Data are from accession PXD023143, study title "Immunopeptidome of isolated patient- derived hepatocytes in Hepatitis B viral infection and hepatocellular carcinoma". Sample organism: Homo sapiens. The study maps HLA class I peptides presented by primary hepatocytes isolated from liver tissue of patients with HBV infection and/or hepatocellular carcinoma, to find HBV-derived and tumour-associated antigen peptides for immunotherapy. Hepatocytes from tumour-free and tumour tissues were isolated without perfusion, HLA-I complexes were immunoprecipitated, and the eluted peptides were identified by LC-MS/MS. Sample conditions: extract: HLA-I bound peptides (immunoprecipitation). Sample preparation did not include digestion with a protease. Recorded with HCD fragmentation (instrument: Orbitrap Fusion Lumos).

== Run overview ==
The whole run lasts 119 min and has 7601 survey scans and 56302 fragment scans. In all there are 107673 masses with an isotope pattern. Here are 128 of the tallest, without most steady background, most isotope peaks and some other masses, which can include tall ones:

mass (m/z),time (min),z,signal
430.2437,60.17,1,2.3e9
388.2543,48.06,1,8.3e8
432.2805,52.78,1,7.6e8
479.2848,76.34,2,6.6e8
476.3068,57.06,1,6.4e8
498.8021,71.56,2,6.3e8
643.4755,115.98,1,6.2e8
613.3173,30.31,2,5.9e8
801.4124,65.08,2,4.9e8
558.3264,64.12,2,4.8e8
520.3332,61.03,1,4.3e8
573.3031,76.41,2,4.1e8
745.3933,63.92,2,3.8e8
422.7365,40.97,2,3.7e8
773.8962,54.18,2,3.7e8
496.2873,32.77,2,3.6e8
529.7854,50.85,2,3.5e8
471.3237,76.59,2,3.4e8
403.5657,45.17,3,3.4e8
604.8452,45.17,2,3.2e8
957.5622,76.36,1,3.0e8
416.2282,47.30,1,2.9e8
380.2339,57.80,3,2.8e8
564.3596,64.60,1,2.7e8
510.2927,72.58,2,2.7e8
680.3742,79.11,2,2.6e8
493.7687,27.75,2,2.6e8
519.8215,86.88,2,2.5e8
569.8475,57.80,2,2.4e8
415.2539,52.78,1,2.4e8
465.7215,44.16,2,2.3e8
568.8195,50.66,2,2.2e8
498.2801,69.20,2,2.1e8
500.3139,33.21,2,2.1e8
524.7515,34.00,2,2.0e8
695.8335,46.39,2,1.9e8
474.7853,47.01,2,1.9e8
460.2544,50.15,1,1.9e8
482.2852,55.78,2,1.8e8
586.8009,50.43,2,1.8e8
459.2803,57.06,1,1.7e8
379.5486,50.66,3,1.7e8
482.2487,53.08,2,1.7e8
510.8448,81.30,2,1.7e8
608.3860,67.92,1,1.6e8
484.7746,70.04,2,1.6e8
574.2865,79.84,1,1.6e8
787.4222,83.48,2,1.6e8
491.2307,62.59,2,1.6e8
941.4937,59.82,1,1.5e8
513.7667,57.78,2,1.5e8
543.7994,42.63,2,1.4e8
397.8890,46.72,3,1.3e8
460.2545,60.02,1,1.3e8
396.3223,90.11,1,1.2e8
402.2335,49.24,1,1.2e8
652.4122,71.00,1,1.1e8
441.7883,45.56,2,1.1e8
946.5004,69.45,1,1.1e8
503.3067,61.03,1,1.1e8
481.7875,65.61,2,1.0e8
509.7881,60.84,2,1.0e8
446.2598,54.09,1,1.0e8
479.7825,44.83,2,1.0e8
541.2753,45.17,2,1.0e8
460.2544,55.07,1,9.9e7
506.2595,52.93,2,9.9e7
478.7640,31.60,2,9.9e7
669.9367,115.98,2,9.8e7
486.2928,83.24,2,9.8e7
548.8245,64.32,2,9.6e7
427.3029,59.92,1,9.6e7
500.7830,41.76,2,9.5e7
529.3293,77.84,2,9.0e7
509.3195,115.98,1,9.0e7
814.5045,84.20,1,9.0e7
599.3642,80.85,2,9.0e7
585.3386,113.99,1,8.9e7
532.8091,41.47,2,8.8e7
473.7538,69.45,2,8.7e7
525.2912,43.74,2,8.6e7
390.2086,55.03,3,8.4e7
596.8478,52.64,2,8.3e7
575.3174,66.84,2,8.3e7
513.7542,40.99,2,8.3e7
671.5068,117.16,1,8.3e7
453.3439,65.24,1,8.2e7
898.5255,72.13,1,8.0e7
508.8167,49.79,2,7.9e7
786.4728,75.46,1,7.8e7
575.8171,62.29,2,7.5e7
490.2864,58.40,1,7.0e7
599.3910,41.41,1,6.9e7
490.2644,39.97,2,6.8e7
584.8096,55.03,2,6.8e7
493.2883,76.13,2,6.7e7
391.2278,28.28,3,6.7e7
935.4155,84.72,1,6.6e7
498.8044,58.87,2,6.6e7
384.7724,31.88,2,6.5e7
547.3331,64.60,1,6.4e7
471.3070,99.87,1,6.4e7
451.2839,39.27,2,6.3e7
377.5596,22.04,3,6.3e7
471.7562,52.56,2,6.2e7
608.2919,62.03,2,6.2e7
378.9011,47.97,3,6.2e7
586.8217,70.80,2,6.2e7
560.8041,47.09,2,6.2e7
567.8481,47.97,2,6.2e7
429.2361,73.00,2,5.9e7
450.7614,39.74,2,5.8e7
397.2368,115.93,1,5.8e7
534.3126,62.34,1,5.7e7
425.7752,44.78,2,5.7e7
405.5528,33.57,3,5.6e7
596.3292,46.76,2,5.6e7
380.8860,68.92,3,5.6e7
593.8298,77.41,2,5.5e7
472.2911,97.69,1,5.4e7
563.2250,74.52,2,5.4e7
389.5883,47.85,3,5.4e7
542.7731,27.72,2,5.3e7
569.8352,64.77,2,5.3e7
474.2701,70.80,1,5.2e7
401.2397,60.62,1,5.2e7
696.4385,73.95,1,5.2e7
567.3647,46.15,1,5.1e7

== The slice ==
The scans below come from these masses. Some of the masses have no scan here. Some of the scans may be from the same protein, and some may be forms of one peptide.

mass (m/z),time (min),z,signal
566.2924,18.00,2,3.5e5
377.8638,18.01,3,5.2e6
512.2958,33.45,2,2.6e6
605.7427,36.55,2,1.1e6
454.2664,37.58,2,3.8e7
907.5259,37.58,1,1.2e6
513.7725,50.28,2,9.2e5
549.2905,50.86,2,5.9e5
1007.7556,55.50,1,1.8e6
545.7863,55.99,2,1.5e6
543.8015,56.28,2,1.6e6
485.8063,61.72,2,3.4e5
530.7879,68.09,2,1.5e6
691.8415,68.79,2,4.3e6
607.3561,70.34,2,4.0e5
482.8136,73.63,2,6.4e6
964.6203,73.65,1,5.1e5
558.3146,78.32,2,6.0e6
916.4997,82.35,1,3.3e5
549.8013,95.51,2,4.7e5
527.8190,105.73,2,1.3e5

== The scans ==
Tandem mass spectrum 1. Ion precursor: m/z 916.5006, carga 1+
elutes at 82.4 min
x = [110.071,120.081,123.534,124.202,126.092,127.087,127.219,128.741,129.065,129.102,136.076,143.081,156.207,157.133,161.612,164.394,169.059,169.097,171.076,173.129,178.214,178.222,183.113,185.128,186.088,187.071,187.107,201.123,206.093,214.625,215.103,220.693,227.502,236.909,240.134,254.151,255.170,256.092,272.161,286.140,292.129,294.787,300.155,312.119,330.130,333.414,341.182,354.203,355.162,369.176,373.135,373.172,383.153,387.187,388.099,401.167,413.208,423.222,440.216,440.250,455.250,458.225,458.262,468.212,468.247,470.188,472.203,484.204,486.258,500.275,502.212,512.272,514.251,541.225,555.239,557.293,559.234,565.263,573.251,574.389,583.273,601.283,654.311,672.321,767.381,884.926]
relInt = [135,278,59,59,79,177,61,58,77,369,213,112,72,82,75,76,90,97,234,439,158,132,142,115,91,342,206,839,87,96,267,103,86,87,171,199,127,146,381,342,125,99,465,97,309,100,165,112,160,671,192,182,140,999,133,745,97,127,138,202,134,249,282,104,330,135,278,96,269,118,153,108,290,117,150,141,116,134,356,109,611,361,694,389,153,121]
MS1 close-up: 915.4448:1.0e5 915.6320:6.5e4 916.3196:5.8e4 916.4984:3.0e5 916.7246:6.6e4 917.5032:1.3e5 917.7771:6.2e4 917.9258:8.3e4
Ranked matches:
#1 SLADVDAIL (confidence 0.98)
What each peak is: 173.129 a2, 201.123 b2, 272.161 b3, 286.140 int ADV, 300.155 int LAD, 330.130 int DVD, 369.176 b4-H2O, 387.187 b4, 401.167 int ADVD, 458.262 a5, 468.247 b5-H2O, 486.258 b5, 583.273 b6-H2O, 601.283 b6, 654.311 b7-H2O, 672.321 b7

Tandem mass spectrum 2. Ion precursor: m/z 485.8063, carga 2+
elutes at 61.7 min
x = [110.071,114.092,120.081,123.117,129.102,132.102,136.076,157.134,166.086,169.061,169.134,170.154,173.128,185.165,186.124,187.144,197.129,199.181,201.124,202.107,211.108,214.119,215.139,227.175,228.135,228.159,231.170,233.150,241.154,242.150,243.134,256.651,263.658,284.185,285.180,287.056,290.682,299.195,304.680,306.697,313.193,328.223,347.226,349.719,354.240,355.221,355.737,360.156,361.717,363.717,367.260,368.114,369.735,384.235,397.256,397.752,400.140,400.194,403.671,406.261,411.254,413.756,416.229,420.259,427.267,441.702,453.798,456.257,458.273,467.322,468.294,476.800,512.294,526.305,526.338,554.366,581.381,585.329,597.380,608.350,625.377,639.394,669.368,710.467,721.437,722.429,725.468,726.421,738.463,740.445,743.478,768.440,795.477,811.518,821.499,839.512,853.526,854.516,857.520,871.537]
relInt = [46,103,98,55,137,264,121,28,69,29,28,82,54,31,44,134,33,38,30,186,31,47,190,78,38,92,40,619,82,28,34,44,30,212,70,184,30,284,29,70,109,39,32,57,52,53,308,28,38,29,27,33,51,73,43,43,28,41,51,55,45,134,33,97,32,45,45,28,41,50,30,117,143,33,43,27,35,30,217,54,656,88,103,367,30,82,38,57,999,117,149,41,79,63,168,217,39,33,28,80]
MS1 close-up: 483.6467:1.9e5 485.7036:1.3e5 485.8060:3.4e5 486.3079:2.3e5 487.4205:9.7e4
Ranked matches:
#1 VQRQLLTL (confidence 0.99)
What each peak is: 114.092 y1-H2O, 132.102 y1, 199.181 int LL-CO, 211.108 b2-NH3, 215.139 y2-H2O, 227.175 int LL, 228.135 b2, 233.150 y2, 242.150 int QL, 256.651 b4^2, 304.680 b5-NH3^2, 313.193 b5^2, 328.223 y3-H2O, 369.735 b6^2, 384.235 b3, 411.254 b7-H2O^2, 420.259 b7^2, 427.267 y7-H2O^2, 476.800 prec-H2O^2, 512.294 b4, 597.380 a5, 608.350 b5-NH3, 625.377 b5, 710.467 a6, 721.437 b6-NH3, 725.468 y6-H2O, 738.463 b6, 743.478 y6, 811.518 a7, 821.499 b7-H2O, 839.512 b7, 853.526 y7-H2O, 854.516 y7-NH3, 871.537 y7

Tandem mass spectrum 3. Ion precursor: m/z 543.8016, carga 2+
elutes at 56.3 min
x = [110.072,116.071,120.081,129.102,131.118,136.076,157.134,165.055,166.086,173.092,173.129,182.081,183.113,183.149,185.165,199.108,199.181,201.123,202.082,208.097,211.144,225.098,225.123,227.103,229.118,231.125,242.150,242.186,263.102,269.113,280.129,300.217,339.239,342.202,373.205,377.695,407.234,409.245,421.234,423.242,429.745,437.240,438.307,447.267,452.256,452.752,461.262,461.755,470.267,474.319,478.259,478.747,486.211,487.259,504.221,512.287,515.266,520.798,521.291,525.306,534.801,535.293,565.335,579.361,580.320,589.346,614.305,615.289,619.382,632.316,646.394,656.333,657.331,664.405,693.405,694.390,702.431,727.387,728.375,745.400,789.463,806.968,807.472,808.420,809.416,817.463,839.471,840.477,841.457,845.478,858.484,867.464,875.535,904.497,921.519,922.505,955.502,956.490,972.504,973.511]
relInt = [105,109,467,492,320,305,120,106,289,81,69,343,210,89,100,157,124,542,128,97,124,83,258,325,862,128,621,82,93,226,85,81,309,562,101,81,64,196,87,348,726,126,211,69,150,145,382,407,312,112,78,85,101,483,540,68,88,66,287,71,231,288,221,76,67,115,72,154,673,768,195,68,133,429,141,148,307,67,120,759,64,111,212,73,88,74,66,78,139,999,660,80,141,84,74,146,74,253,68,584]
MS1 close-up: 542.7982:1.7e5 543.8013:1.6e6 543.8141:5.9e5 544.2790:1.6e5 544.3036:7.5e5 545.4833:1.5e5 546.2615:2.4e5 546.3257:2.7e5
Ranked matches:
#1 LDLLKHSNF (confidence 0.99)
What each peak is: 110.072 imm. H, 120.081 imm. F, 166.086 y1, 201.123 a2, 202.082 int SN, 225.098 int HS, 229.118 b2, 242.186 int LK, 263.102 y2-NH3, 280.129 y2, 342.202 b3, 373.205 y6^2, 421.234 y7-NH3^2, 429.745 y7^2, 452.256 b8-H2O^2, 452.752 b8-NH3^2, 461.262 b8^2, 478.259 y8-H2O^2, 478.747 y8-NH3^2, 486.211 y4-H2O, 487.259 y8^2, 504.221 y4, 534.801 prec-H2O^2, 535.293 prec-NH3^2, 614.305 y5-H2O, 615.289 y5-NH3, 632.316 y5, 702.431 b6-H2O, 727.387 y6-H2O, 728.375 y6-NH3, 745.400 y6, 789.463 b7-H2O, 807.472 b7, 840.477 y7-H2O, 841.457 y7-NH3, 858.484 y7, 904.497 b8-NH3, 921.519 b8, 955.502 y8-H2O, 956.490 y8-NH3, 973.511 y8

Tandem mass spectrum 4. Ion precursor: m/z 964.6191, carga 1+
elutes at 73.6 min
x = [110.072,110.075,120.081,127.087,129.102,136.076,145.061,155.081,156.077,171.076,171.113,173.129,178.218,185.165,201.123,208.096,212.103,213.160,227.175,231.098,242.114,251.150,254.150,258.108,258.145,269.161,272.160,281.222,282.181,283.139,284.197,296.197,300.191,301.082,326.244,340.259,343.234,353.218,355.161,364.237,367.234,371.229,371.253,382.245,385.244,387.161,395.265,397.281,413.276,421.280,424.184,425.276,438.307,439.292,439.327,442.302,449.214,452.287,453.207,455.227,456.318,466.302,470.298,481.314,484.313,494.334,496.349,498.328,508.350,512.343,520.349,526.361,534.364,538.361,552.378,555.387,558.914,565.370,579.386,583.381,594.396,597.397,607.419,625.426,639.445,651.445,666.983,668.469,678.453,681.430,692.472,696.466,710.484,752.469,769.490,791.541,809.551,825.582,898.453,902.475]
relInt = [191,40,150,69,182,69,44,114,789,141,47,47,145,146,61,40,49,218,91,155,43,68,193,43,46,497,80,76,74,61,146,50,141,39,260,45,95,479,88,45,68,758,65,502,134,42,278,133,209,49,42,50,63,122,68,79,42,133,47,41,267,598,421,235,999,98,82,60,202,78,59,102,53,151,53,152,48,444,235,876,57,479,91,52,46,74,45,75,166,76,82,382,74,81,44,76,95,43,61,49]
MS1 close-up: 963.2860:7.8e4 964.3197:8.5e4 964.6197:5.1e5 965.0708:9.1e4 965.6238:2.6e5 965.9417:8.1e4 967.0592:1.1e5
Ranked matches:
#1 IVASLVLLH (confidence 0.99)
What each peak is: 110.072 imm. H, 156.077 y1, 171.113 int VA, 173.129 int SL-CO, 185.165 a2, 201.123 int SL, 213.160 b2, 227.175 int LL, 251.150 y2-H2O, 254.150 int ASL-H2O, 258.145 int VAS, 269.161 y2, 272.160 int ASL, 282.181 int SLV-H2O, 284.197 b3, 300.191 int SLV, 326.244 int LVL, 343.234 a4, 353.218 b4-H2O, 364.237 y3-H2O, 371.229 b4, 382.245 y3, 413.276 int SLVL, 439.327 int LVLL, 456.318 a5, 466.302 b5-H2O, 481.314 y4, 484.313 b5, 555.387 a6, 565.370 b6-H2O, 583.381 b6, 594.396 y5, 668.469 a7, 678.453 b7-H2O, 681.430 y6, 696.466 b7, 752.469 y7, 791.541 b8-H2O, 809.551 b8

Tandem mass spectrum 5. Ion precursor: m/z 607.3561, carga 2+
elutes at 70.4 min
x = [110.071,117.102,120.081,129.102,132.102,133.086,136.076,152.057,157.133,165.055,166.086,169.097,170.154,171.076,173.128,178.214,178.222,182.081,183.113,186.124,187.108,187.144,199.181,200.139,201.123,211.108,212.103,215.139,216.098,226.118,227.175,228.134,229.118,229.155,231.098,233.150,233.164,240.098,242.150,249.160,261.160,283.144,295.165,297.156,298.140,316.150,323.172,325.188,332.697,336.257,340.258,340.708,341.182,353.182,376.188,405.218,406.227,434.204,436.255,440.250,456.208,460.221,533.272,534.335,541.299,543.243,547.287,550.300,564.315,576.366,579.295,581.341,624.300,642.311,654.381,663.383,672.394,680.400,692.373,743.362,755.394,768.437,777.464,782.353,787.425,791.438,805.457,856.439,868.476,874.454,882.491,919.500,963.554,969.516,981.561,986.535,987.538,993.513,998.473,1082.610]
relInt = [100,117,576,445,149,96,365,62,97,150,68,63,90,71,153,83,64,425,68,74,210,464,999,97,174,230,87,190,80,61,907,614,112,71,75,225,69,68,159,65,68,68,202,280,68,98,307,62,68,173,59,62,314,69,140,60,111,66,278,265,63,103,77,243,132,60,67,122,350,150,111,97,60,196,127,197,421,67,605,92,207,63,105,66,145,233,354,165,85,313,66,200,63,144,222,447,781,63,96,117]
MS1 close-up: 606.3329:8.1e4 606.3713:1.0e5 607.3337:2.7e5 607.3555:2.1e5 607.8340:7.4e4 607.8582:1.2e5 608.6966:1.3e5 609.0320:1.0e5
Ranked matches:
#1 LLLSDPDKVTI (confidence 0.99)
What each peak is: 132.102 y1, 199.181 a2, 215.139 y2-H2O, 227.175 b2, 233.150 y2, 298.140 int LSD-H2O, 316.150 int LSD, 340.258 b3, 341.182 int PDK, 440.250 int PDKV, 456.208 int DPDK, 541.299 int PDKVT, 654.381 y6-H2O, 672.394 y6, 787.425 y7, 856.439 y8-H2O, 874.454 y8, 882.491 b8, 963.554 b9-H2O, 969.516 y9-H2O, 981.561 b9, 987.538 y9, 1082.610 b10
Looks chimeric with: VQPPQLQQLY [z=2] - 182.081 y1, 228.134 b2, 295.165 y2, 325.188 b3, 550.300 b5, 663.383 b6, 791.438 b7, 919.500 b8, 986.535 y8

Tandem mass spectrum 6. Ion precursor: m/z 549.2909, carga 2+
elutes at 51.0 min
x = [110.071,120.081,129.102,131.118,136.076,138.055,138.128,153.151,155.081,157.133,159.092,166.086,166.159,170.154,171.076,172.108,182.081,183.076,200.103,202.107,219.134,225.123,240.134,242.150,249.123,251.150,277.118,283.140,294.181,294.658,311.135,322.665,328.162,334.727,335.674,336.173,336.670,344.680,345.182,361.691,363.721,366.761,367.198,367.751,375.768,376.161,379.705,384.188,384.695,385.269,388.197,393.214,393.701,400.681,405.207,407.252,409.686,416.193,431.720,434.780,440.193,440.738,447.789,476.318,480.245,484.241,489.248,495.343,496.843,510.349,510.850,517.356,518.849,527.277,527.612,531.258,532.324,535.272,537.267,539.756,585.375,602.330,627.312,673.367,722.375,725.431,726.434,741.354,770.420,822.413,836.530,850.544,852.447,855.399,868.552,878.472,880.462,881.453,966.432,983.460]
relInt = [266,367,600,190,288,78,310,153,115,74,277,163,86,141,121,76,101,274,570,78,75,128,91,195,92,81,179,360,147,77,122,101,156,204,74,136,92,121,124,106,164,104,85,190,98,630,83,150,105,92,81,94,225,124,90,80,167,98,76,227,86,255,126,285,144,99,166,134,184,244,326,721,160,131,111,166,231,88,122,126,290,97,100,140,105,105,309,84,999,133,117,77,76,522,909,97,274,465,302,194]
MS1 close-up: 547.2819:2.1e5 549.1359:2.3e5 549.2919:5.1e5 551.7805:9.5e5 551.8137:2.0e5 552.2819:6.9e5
Ranked matches:
#1 AQQPALIHGY (confidence 0.99)
What each peak is: 110.071 imm. H, 136.076 imm. Y, 172.108 a2, 182.081 y1, 183.076 b2-NH3, 200.103 b2, 311.135 b3-NH3, 328.162 b3, 376.161 y3, 489.248 y4, 532.324 int PALIH, 602.330 y5, 673.367 y6, 770.420 y7, 881.453 y8-NH3
Looks chimeric with: IQNNFGEKF [z=2] - 166.086 y1, 242.150 b2, 294.181 y2, 480.245 y4, 627.312 y5, 741.354 y6, 855.399 y7, 983.460 y8

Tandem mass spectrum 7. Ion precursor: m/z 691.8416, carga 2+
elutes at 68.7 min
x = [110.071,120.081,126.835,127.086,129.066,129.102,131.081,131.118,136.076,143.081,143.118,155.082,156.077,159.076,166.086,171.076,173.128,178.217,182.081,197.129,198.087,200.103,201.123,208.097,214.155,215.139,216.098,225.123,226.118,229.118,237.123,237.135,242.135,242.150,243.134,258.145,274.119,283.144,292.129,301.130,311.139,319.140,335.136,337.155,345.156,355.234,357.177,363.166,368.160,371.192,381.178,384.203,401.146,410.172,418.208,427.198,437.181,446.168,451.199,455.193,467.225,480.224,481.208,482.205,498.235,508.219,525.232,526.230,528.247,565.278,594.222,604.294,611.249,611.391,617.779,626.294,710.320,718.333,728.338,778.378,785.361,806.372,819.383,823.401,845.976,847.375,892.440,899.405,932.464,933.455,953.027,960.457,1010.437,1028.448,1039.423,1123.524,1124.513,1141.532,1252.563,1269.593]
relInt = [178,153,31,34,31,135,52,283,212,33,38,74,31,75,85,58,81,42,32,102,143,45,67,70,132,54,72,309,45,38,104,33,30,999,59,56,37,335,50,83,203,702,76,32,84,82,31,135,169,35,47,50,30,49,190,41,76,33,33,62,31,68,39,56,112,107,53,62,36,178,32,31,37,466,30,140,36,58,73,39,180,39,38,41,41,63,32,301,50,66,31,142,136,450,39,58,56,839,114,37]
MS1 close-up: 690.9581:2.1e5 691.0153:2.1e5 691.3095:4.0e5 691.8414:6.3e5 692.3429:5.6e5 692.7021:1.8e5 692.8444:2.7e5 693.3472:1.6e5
Ranked matches:
#1 IQIENGYFVHY (confidence 0.99)
What each peak is: 110.071 imm. H, 120.081 imm. F, 136.076 imm. Y, 182.081 y1, 214.155 a2, 215.139 int IE-CO, 225.123 b2-NH3, 237.135 int VH, 242.150 b2, 243.134 int IE, 283.144 int YF-CO, 301.130 y2-H2O, 311.139 int YF, 319.140 y2, 335.136 int NGY, 355.234 b3, 357.177 int IEN, 368.160 int GYF, 371.192 int QIE, 384.203 int FVH, 418.208 y3, 467.225 int GYFV, 482.205 int NGYF, 565.278 y4, 626.294 y10-H2O^2, 728.338 y5, 785.361 y6, 899.405 y7, 1010.437 y8-H2O, 1028.448 y8, 1123.524 y9-H2O, 1124.513 y9-NH3, 1141.532 y9, 1252.563 y10-NH3, 1269.593 y10

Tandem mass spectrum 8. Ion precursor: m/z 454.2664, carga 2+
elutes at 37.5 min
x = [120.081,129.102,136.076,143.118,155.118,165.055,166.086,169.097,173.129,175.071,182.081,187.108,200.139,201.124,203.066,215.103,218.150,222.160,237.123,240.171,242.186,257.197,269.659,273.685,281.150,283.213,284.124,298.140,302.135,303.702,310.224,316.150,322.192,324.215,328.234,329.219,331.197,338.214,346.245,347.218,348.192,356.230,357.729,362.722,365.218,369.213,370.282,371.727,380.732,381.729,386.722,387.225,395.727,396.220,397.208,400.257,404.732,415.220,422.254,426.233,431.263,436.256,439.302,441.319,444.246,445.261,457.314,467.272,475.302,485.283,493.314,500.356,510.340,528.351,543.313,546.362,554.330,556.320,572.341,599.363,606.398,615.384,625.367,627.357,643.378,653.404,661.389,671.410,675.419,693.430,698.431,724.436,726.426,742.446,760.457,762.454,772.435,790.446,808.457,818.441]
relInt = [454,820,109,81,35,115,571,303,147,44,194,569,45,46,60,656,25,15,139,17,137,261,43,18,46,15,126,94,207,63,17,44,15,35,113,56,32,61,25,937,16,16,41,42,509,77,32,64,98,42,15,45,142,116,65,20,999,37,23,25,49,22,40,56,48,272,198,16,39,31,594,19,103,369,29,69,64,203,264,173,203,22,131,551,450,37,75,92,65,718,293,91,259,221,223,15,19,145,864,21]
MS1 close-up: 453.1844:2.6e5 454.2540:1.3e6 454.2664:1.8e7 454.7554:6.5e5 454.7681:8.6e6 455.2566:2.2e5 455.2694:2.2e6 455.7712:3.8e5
Ranked matches:
#1 VDSLKKAF (confidence 0.99)
What each peak is: 120.081 imm. F, 166.086 y1, 173.129 int SL-CO, 175.071 int DS-CO, 187.108 a2, 200.139 int KA, 201.124 int SL, 203.066 int DS, 215.103 b2, 237.123 y2, 242.186 int LK, 257.197 int KK, 284.124 b3-H2O, 298.140 int DSL-H2O, 302.135 b3, 303.702 y5^2, 316.150 int DSL, 328.234 int KKA, 329.219 int SLK, 338.214 y6-H2O^2, 347.218 y6^2, 348.192 y3-NH3, 362.722 b7-H2O^2, 365.218 y3, 370.282 int LKK, 371.727 b7^2, 387.225 a4, 395.727 y7-H2O^2, 396.220 y7-NH3^2, 397.208 b4-H2O, 404.732 y7^2, 415.220 b4, 441.319 int LKKA, 444.246 int DSLK, 445.261 prec-H2O^2, 457.314 int SLKK, 475.302 y4-H2O, 493.314 y4, 543.313 b5, 606.398 y5, 653.404 b6-H2O, 671.410 b6, 675.419 y6-H2O, 693.430 y6, 724.436 b7-H2O, 742.446 b7, 790.446 y7-H2O, 808.457 y7
Looks chimeric with: RVGATAAVY [z=2] - 182.081 y1, 281.150 y2, 485.283 b5, 556.320 b6, 627.357 b7, 726.426 b8

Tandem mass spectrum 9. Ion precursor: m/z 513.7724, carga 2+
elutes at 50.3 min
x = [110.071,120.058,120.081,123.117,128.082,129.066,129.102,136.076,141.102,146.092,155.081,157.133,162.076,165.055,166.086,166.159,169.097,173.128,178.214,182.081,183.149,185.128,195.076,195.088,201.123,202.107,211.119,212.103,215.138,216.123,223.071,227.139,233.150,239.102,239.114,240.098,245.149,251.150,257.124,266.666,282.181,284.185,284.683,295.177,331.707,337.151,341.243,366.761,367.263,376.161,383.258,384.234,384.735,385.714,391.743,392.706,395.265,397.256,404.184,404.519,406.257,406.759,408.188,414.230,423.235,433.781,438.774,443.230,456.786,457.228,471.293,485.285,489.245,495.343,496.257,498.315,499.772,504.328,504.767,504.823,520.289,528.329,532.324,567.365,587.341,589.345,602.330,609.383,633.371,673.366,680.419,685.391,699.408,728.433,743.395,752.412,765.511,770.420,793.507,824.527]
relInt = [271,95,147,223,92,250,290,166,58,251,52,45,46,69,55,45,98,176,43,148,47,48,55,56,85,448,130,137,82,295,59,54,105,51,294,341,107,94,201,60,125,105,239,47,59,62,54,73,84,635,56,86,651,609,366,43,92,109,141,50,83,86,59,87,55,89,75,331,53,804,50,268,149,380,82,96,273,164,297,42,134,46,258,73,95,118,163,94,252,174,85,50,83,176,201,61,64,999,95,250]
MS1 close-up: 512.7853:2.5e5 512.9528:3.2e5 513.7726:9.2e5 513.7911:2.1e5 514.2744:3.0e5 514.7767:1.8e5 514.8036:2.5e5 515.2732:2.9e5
Relative to scan 6, the neutral mass is about 71.04 Da lighter. Shared peaks include scan 6's y1, y3, y4, y5, y6 and y7. Moved by the same mass: scan 6's b3 to 257.124 (b2 here).
Ranked matches:
#1 QQPALIHGY (confidence 0.99)
What each peak is: 110.071 imm. H, 136.076 imm. Y, 182.081 y1, 239.102 y2, 239.114 b2-H2O, 240.098 b2-NH3, 257.124 b2, 282.181 int PAL, 337.151 b3-NH3, 376.161 y3, 385.714 y7^2, 395.265 int PALI, 408.188 b4-NH3, 414.230 b8-H2O^2, 423.235 b8^2, 489.245 y4, 504.767 prec-H2O^2, 520.289 b5-H2O, 532.324 int PALIH, 589.345 int PALIHG, 602.330 y5, 633.371 b6-H2O, 673.366 y6, 770.420 y7

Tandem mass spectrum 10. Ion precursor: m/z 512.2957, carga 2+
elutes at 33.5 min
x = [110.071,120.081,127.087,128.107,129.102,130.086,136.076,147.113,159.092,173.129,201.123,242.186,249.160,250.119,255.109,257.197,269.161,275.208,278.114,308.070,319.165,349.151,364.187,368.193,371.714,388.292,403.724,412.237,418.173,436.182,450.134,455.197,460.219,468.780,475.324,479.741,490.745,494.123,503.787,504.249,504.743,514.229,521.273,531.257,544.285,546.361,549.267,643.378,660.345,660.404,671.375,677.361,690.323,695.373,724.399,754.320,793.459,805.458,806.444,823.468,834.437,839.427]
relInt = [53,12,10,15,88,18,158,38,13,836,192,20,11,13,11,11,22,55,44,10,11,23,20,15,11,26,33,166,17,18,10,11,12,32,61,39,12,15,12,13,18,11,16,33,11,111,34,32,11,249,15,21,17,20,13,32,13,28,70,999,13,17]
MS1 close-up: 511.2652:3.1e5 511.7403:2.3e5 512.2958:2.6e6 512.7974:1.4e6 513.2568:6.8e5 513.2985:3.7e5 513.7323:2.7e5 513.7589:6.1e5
Ranked matches:
#1 SIYNASLKK (confidence 0.99)
What each peak is: 129.102 y1-H2O, 130.086 y1-NH3, 136.076 imm. Y, 147.113 y1, 173.129 a2, 201.123 b2, 242.186 int LK, 250.119 int YN-CO, 257.197 y2-H2O, 275.208 y2, 278.114 int YN, 349.151 int YNA, 364.187 b3, 388.292 y3, 403.724 y7-NH3^2, 412.237 y7^2, 436.182 int YNAS, 460.219 b4-H2O, 468.780 y8^2, 475.324 y4, 503.787 prec-NH3^2, 521.273 a5, 531.257 b5-H2O, 546.361 y5, 549.267 b5, 643.378 y6-NH3, 660.404 y6, 805.458 y7-H2O, 806.444 y7-NH3, 823.468 y7

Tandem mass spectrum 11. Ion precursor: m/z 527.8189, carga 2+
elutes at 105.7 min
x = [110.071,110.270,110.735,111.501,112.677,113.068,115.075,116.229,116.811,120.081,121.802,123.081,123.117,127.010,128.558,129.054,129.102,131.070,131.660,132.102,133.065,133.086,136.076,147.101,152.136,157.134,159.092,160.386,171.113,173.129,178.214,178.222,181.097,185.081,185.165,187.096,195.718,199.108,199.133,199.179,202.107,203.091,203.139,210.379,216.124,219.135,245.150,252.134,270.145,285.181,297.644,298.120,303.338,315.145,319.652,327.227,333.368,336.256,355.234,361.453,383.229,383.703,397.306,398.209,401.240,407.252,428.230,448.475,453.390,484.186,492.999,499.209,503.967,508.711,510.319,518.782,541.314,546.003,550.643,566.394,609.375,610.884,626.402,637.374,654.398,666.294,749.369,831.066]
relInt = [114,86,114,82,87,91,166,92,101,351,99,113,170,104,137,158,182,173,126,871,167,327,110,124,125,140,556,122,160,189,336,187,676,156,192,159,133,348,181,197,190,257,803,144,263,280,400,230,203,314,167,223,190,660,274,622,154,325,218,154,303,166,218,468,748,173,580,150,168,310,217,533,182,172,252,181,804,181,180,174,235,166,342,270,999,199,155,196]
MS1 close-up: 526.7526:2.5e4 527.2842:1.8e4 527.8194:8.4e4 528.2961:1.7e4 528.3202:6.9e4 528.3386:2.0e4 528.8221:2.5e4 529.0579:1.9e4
Ranked matches:
#1 WQLLLPTAL (confidence 0.99)
What each peak is: 132.102 y1, 159.092 imm. W, 203.139 y2, 252.134 int PTA-H2O, 270.145 int PTA, 298.120 b2-NH3, 315.145 b2, 355.234 int QLL, 383.229 y4-H2O, 401.240 y4, 428.230 b3, 541.314 b4, 626.402 a5, 637.374 b5-NH3, 654.398 b5

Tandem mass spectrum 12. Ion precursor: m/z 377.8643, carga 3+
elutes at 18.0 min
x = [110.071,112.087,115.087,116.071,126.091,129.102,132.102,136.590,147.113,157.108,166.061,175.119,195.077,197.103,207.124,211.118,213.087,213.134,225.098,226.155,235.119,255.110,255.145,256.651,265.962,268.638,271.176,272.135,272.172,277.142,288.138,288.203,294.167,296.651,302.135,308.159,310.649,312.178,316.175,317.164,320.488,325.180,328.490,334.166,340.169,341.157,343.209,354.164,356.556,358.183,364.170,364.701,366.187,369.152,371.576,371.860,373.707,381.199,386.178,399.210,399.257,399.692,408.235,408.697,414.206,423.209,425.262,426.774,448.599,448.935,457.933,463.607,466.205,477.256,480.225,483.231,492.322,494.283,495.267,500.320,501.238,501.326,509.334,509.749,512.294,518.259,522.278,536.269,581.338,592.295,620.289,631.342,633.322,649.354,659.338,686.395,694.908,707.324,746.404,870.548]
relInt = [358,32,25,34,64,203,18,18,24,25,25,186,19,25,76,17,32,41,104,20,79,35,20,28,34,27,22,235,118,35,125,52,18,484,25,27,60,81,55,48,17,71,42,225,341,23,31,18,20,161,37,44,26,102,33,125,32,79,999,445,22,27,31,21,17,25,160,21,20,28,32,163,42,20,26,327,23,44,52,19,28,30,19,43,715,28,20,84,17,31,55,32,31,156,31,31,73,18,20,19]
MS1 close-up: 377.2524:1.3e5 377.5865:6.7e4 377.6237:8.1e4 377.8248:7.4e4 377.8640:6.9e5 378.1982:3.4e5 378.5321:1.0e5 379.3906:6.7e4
Ranked matches:
#1 RDNPHSHRI (confidence 0.99)
What each peak is: 110.071 imm. H, 112.087 imm. R-NH3, 132.102 y1, 197.103 int HS-CO, 207.124 int PH-CO, 213.134 y3^2, 225.098 int HS, 235.119 int PH, 255.110 b2-NH3, 256.651 y4^2, 271.176 y2-NH3, 272.135 b2, 288.203 y2, 294.167 int HR, 302.135 b5-NH3^2, 310.649 b5^2, 316.175 y5-H2O^2, 325.180 y5^2, 354.164 b6^2, 358.183 a3, 364.701 y6-H2O^2, 369.152 b3-NH3, 371.860 prec-H2O^3, 373.707 y6^2, 381.199 int SHR, 386.178 b3, 408.235 y3-NH3, 425.262 y3, 466.205 b4-NH3, 483.231 b4, 494.283 y4-H2O, 495.267 y4-NH3, 512.294 y4, 518.259 int HSHR, 592.295 a5, 620.289 b5, 631.342 y5-H2O, 649.354 y5, 707.324 b6, 746.404 y6

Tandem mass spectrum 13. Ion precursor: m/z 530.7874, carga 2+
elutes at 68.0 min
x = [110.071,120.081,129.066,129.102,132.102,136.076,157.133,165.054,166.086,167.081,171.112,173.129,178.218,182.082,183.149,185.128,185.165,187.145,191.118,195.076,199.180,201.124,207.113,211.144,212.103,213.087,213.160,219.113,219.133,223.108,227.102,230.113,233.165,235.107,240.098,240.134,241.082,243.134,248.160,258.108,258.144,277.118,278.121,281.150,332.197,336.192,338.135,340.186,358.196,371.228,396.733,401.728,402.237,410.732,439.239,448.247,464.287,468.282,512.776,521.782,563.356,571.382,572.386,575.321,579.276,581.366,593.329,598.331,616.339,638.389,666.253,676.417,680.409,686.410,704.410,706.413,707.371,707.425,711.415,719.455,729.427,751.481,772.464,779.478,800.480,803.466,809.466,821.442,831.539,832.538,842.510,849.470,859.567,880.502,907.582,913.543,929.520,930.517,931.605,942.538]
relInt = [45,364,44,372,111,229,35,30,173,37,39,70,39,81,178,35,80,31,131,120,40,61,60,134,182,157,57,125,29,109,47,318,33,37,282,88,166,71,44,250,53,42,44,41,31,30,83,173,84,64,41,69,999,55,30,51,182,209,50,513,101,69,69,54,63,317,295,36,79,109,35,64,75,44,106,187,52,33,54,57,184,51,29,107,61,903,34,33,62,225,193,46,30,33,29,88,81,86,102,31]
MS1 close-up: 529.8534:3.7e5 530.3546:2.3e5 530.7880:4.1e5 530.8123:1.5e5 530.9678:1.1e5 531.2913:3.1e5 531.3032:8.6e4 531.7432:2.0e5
Ranked matches:
#1 QEPLEKLGF (confidence 0.99)
What each peak is: 120.081 imm. F, 166.086 y1, 171.112 int LG, 183.149 int PL-CO, 211.144 int PL, 223.108 y2, 227.102 int EP, 230.113 a2, 240.098 b2-H2O, 240.134 int EK-H2O, 241.082 b2-NH3, 243.134 int LE, 258.108 b2, 258.144 int EK, 336.192 y3, 338.135 b3-NH3, 340.186 int EPL, 371.228 int LEK, 402.237 y7^2, 410.732 b7-H2O^2, 439.239 b8-H2O^2, 448.247 b8^2, 464.287 y4, 468.282 int PLEK, 521.782 prec-H2O^2, 575.321 y5-H2O, 579.276 b5-H2O, 581.366 int PLEKL, 593.329 y5, 638.389 int PLEKLG, 706.413 y6, 707.371 b6-H2O, 803.466 y7, 821.442 b7-NH3

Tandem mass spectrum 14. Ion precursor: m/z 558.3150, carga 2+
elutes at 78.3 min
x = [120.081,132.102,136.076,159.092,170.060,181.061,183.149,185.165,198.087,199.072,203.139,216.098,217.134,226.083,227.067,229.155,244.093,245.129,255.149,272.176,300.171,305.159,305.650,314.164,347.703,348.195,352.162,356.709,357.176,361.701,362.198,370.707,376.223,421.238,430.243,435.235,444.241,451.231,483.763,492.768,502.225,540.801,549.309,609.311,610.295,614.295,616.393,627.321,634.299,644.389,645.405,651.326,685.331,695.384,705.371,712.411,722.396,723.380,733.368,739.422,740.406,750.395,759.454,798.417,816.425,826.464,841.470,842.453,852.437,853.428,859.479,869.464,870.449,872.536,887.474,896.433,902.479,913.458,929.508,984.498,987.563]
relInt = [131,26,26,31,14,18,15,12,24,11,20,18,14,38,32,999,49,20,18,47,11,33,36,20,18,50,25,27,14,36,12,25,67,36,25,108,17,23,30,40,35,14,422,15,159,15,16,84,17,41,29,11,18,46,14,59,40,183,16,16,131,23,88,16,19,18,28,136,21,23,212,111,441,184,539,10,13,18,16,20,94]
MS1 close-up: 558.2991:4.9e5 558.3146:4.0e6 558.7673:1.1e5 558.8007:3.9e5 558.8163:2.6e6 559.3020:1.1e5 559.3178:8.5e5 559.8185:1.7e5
Ranked matches:
#1 QDLNRIFPL (confidence 0.99)
What each peak is: 120.081 imm. F, 132.102 y1, 216.098 a2, 217.134 int FP-CO, 226.083 b2-H2O, 227.067 b2-NH3, 229.155 y2, 244.093 b2, 245.129 int FP, 305.159 b5-H2O^2, 305.650 b5-NH3^2, 314.164 b5^2, 357.176 b3, 361.701 b6-H2O^2, 370.707 b6^2, 376.223 y3, 435.235 b7-H2O^2, 444.241 b7^2, 483.763 b8-H2O^2, 492.768 b8^2, 549.309 prec-H2O^2, 609.311 b5-H2O, 610.295 b5-NH3, 627.321 b5, 645.405 y5, 712.411 a6, 722.396 b6-H2O, 723.380 b6-NH3, 740.406 b6, 759.454 y6, 859.479 a7, 869.464 b7-H2O, 870.449 b7-NH3, 872.536 y7, 887.474 b7, 987.563 y8
Looks chimeric with: WLVDHVYAI [z=2] - 203.139 y2, 300.171 b2, 651.326 b5, 750.395 b6, 816.425 y7, 913.458 b7, 929.508 y8, 984.498 b8

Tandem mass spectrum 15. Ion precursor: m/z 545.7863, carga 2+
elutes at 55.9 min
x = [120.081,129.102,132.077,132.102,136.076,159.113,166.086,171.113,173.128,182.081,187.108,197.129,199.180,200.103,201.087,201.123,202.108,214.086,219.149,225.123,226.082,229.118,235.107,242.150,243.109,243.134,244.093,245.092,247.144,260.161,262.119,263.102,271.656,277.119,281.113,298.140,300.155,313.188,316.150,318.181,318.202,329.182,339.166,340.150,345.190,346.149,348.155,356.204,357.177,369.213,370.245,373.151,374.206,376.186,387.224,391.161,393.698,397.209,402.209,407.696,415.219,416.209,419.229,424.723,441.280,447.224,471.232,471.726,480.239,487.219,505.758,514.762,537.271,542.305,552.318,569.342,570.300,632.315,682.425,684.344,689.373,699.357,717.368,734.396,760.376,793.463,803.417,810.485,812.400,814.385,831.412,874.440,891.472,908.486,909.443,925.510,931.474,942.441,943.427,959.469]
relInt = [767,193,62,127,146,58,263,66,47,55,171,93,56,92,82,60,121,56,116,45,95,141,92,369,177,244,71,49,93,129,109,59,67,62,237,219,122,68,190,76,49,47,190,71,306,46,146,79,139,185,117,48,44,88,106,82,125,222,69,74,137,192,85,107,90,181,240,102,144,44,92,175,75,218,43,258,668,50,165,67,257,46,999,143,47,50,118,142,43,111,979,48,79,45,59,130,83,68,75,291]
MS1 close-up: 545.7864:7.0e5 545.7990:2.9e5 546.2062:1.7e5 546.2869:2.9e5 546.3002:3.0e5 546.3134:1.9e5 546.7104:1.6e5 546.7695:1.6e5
Ranked matches:
#1 AQRDVFNQL (confidence 0.99)
What each peak is: 120.081 imm. F, 132.102 y1, 200.103 b2, 242.150 y2-H2O, 243.134 y2-NH3, 260.161 y2, 356.204 b3, 357.177 y3-NH3, 374.206 y3, 407.696 b7-NH3^2, 416.209 b7^2, 471.232 b4, 471.726 b8-NH3^2, 480.239 b8^2, 537.271 prec-NH3^2, 542.305 a5, 570.300 b5, 689.373 a6, 699.357 b6-H2O, 717.368 b6, 803.417 a7, 814.385 b7-NH3, 831.412 b7, 874.440 y7-NH3, 891.472 y7, 931.474 a8, 942.441 b8-NH3, 959.469 b8

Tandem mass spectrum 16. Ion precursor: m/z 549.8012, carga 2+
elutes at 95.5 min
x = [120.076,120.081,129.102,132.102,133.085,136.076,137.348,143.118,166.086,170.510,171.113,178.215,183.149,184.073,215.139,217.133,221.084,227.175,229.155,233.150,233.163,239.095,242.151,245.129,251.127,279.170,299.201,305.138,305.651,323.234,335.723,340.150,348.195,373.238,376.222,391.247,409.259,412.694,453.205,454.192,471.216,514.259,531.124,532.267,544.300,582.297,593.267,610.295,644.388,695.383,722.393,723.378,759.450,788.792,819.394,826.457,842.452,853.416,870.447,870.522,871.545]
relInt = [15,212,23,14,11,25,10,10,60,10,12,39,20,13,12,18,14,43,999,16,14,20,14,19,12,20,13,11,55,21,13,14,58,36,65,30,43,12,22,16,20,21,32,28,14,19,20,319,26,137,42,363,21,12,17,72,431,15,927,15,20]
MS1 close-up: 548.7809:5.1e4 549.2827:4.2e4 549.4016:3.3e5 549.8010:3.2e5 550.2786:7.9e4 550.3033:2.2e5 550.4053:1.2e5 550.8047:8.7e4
Relative to scan 14, this peptide measures about 17.03 Da lighter. The peaks in common include scan 14's y1, y2, y3 and y6. Moved by the same mass, divided by the ion's charge: scan 14's b3 to 340.150, b5 to 610.295, b5^2 to 305.651, b6 to 723.378, b7 to 870.447.
Ranked matches:
#1 [-17.0265]-QDLNRIFPL (confidence 0.99)
What each peak is: 120.081 imm. F, 132.102 y1, 217.133 int FP-CO, 229.155 y2, 245.129 int FP, 305.651 b5^2, 340.150 b3, 376.222 y3, 454.192 b4, 582.297 a5, 593.267 b5-NH3, 610.295 b5, 695.383 a6, 723.378 b6, 759.450 y6, 842.452 a7, 853.416 b7-NH3, 870.447 b7

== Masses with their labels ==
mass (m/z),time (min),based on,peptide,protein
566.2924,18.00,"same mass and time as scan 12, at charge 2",RDNPHSHRI,LAMB2
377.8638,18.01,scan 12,RDNPHSHRI,LAMB2
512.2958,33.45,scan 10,SIYNASLKK,G6PC1
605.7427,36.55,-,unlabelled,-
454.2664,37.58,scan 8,VDSLKKAF,CAVIN2
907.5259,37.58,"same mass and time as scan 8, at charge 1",VDSLKKAF,CAVIN2
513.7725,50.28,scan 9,QQPALIHGY,NAXD
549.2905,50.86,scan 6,AQQPALIHGY,NAXD
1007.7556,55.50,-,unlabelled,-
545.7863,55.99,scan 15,AQRDVFNQL,TTC38
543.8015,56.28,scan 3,LDLLKHSNF,LAMB2
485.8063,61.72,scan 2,VQRQLLTL,EZR
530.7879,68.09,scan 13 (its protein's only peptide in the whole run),QEPLEKLGF,COX19 (rests on one peptide)
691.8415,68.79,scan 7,IQIENGYFVHY,ITIH4
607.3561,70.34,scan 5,LLLSDPDKVTI,ITIH4
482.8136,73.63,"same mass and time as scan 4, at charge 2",IVASLVLLH,G6PC1
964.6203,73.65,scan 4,IVASLVLLH,G6PC1
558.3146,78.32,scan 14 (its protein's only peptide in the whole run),QDLNRIFPL,SRGN (rests on one peptide)
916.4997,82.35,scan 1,SLADVDAIL,LAMB2
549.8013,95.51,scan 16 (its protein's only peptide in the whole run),[-17.0265]-QDLNRIFPL,SRGN (rests on one peptide)
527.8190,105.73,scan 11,WQLLLPTAL,FCGR3A (or a close relative)

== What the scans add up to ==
- Scans 1, 3 and 12: 3 peptides of Laminin subunit beta-2 (LAMB2, P55268). These scans cover residues 100-108, 1318-1326 and 1565-1573 of its 1798 residues.
- Scans 4 and 10: 2 peptides of Glucose-6-phosphatase catalytic subunit 1 (G6PC1, P35575). These scans cover residues 200-208 and 299-307 of its 357 residues.
- Scans 5 and 7: 2 peptides of Inter-alpha-trypsin inhibitor heavy chain H4 (ITIH4, Q14624). These scans cover residues 252-262 and 835-845 of its 930 residues.
- Scans 6 and 9: 2 peptides of ATP-dependent (S)-NAD(P)H-hydrate dehydratase (NAXD, Q8IW45). These scans cover residues 189-198 of its 347 residues.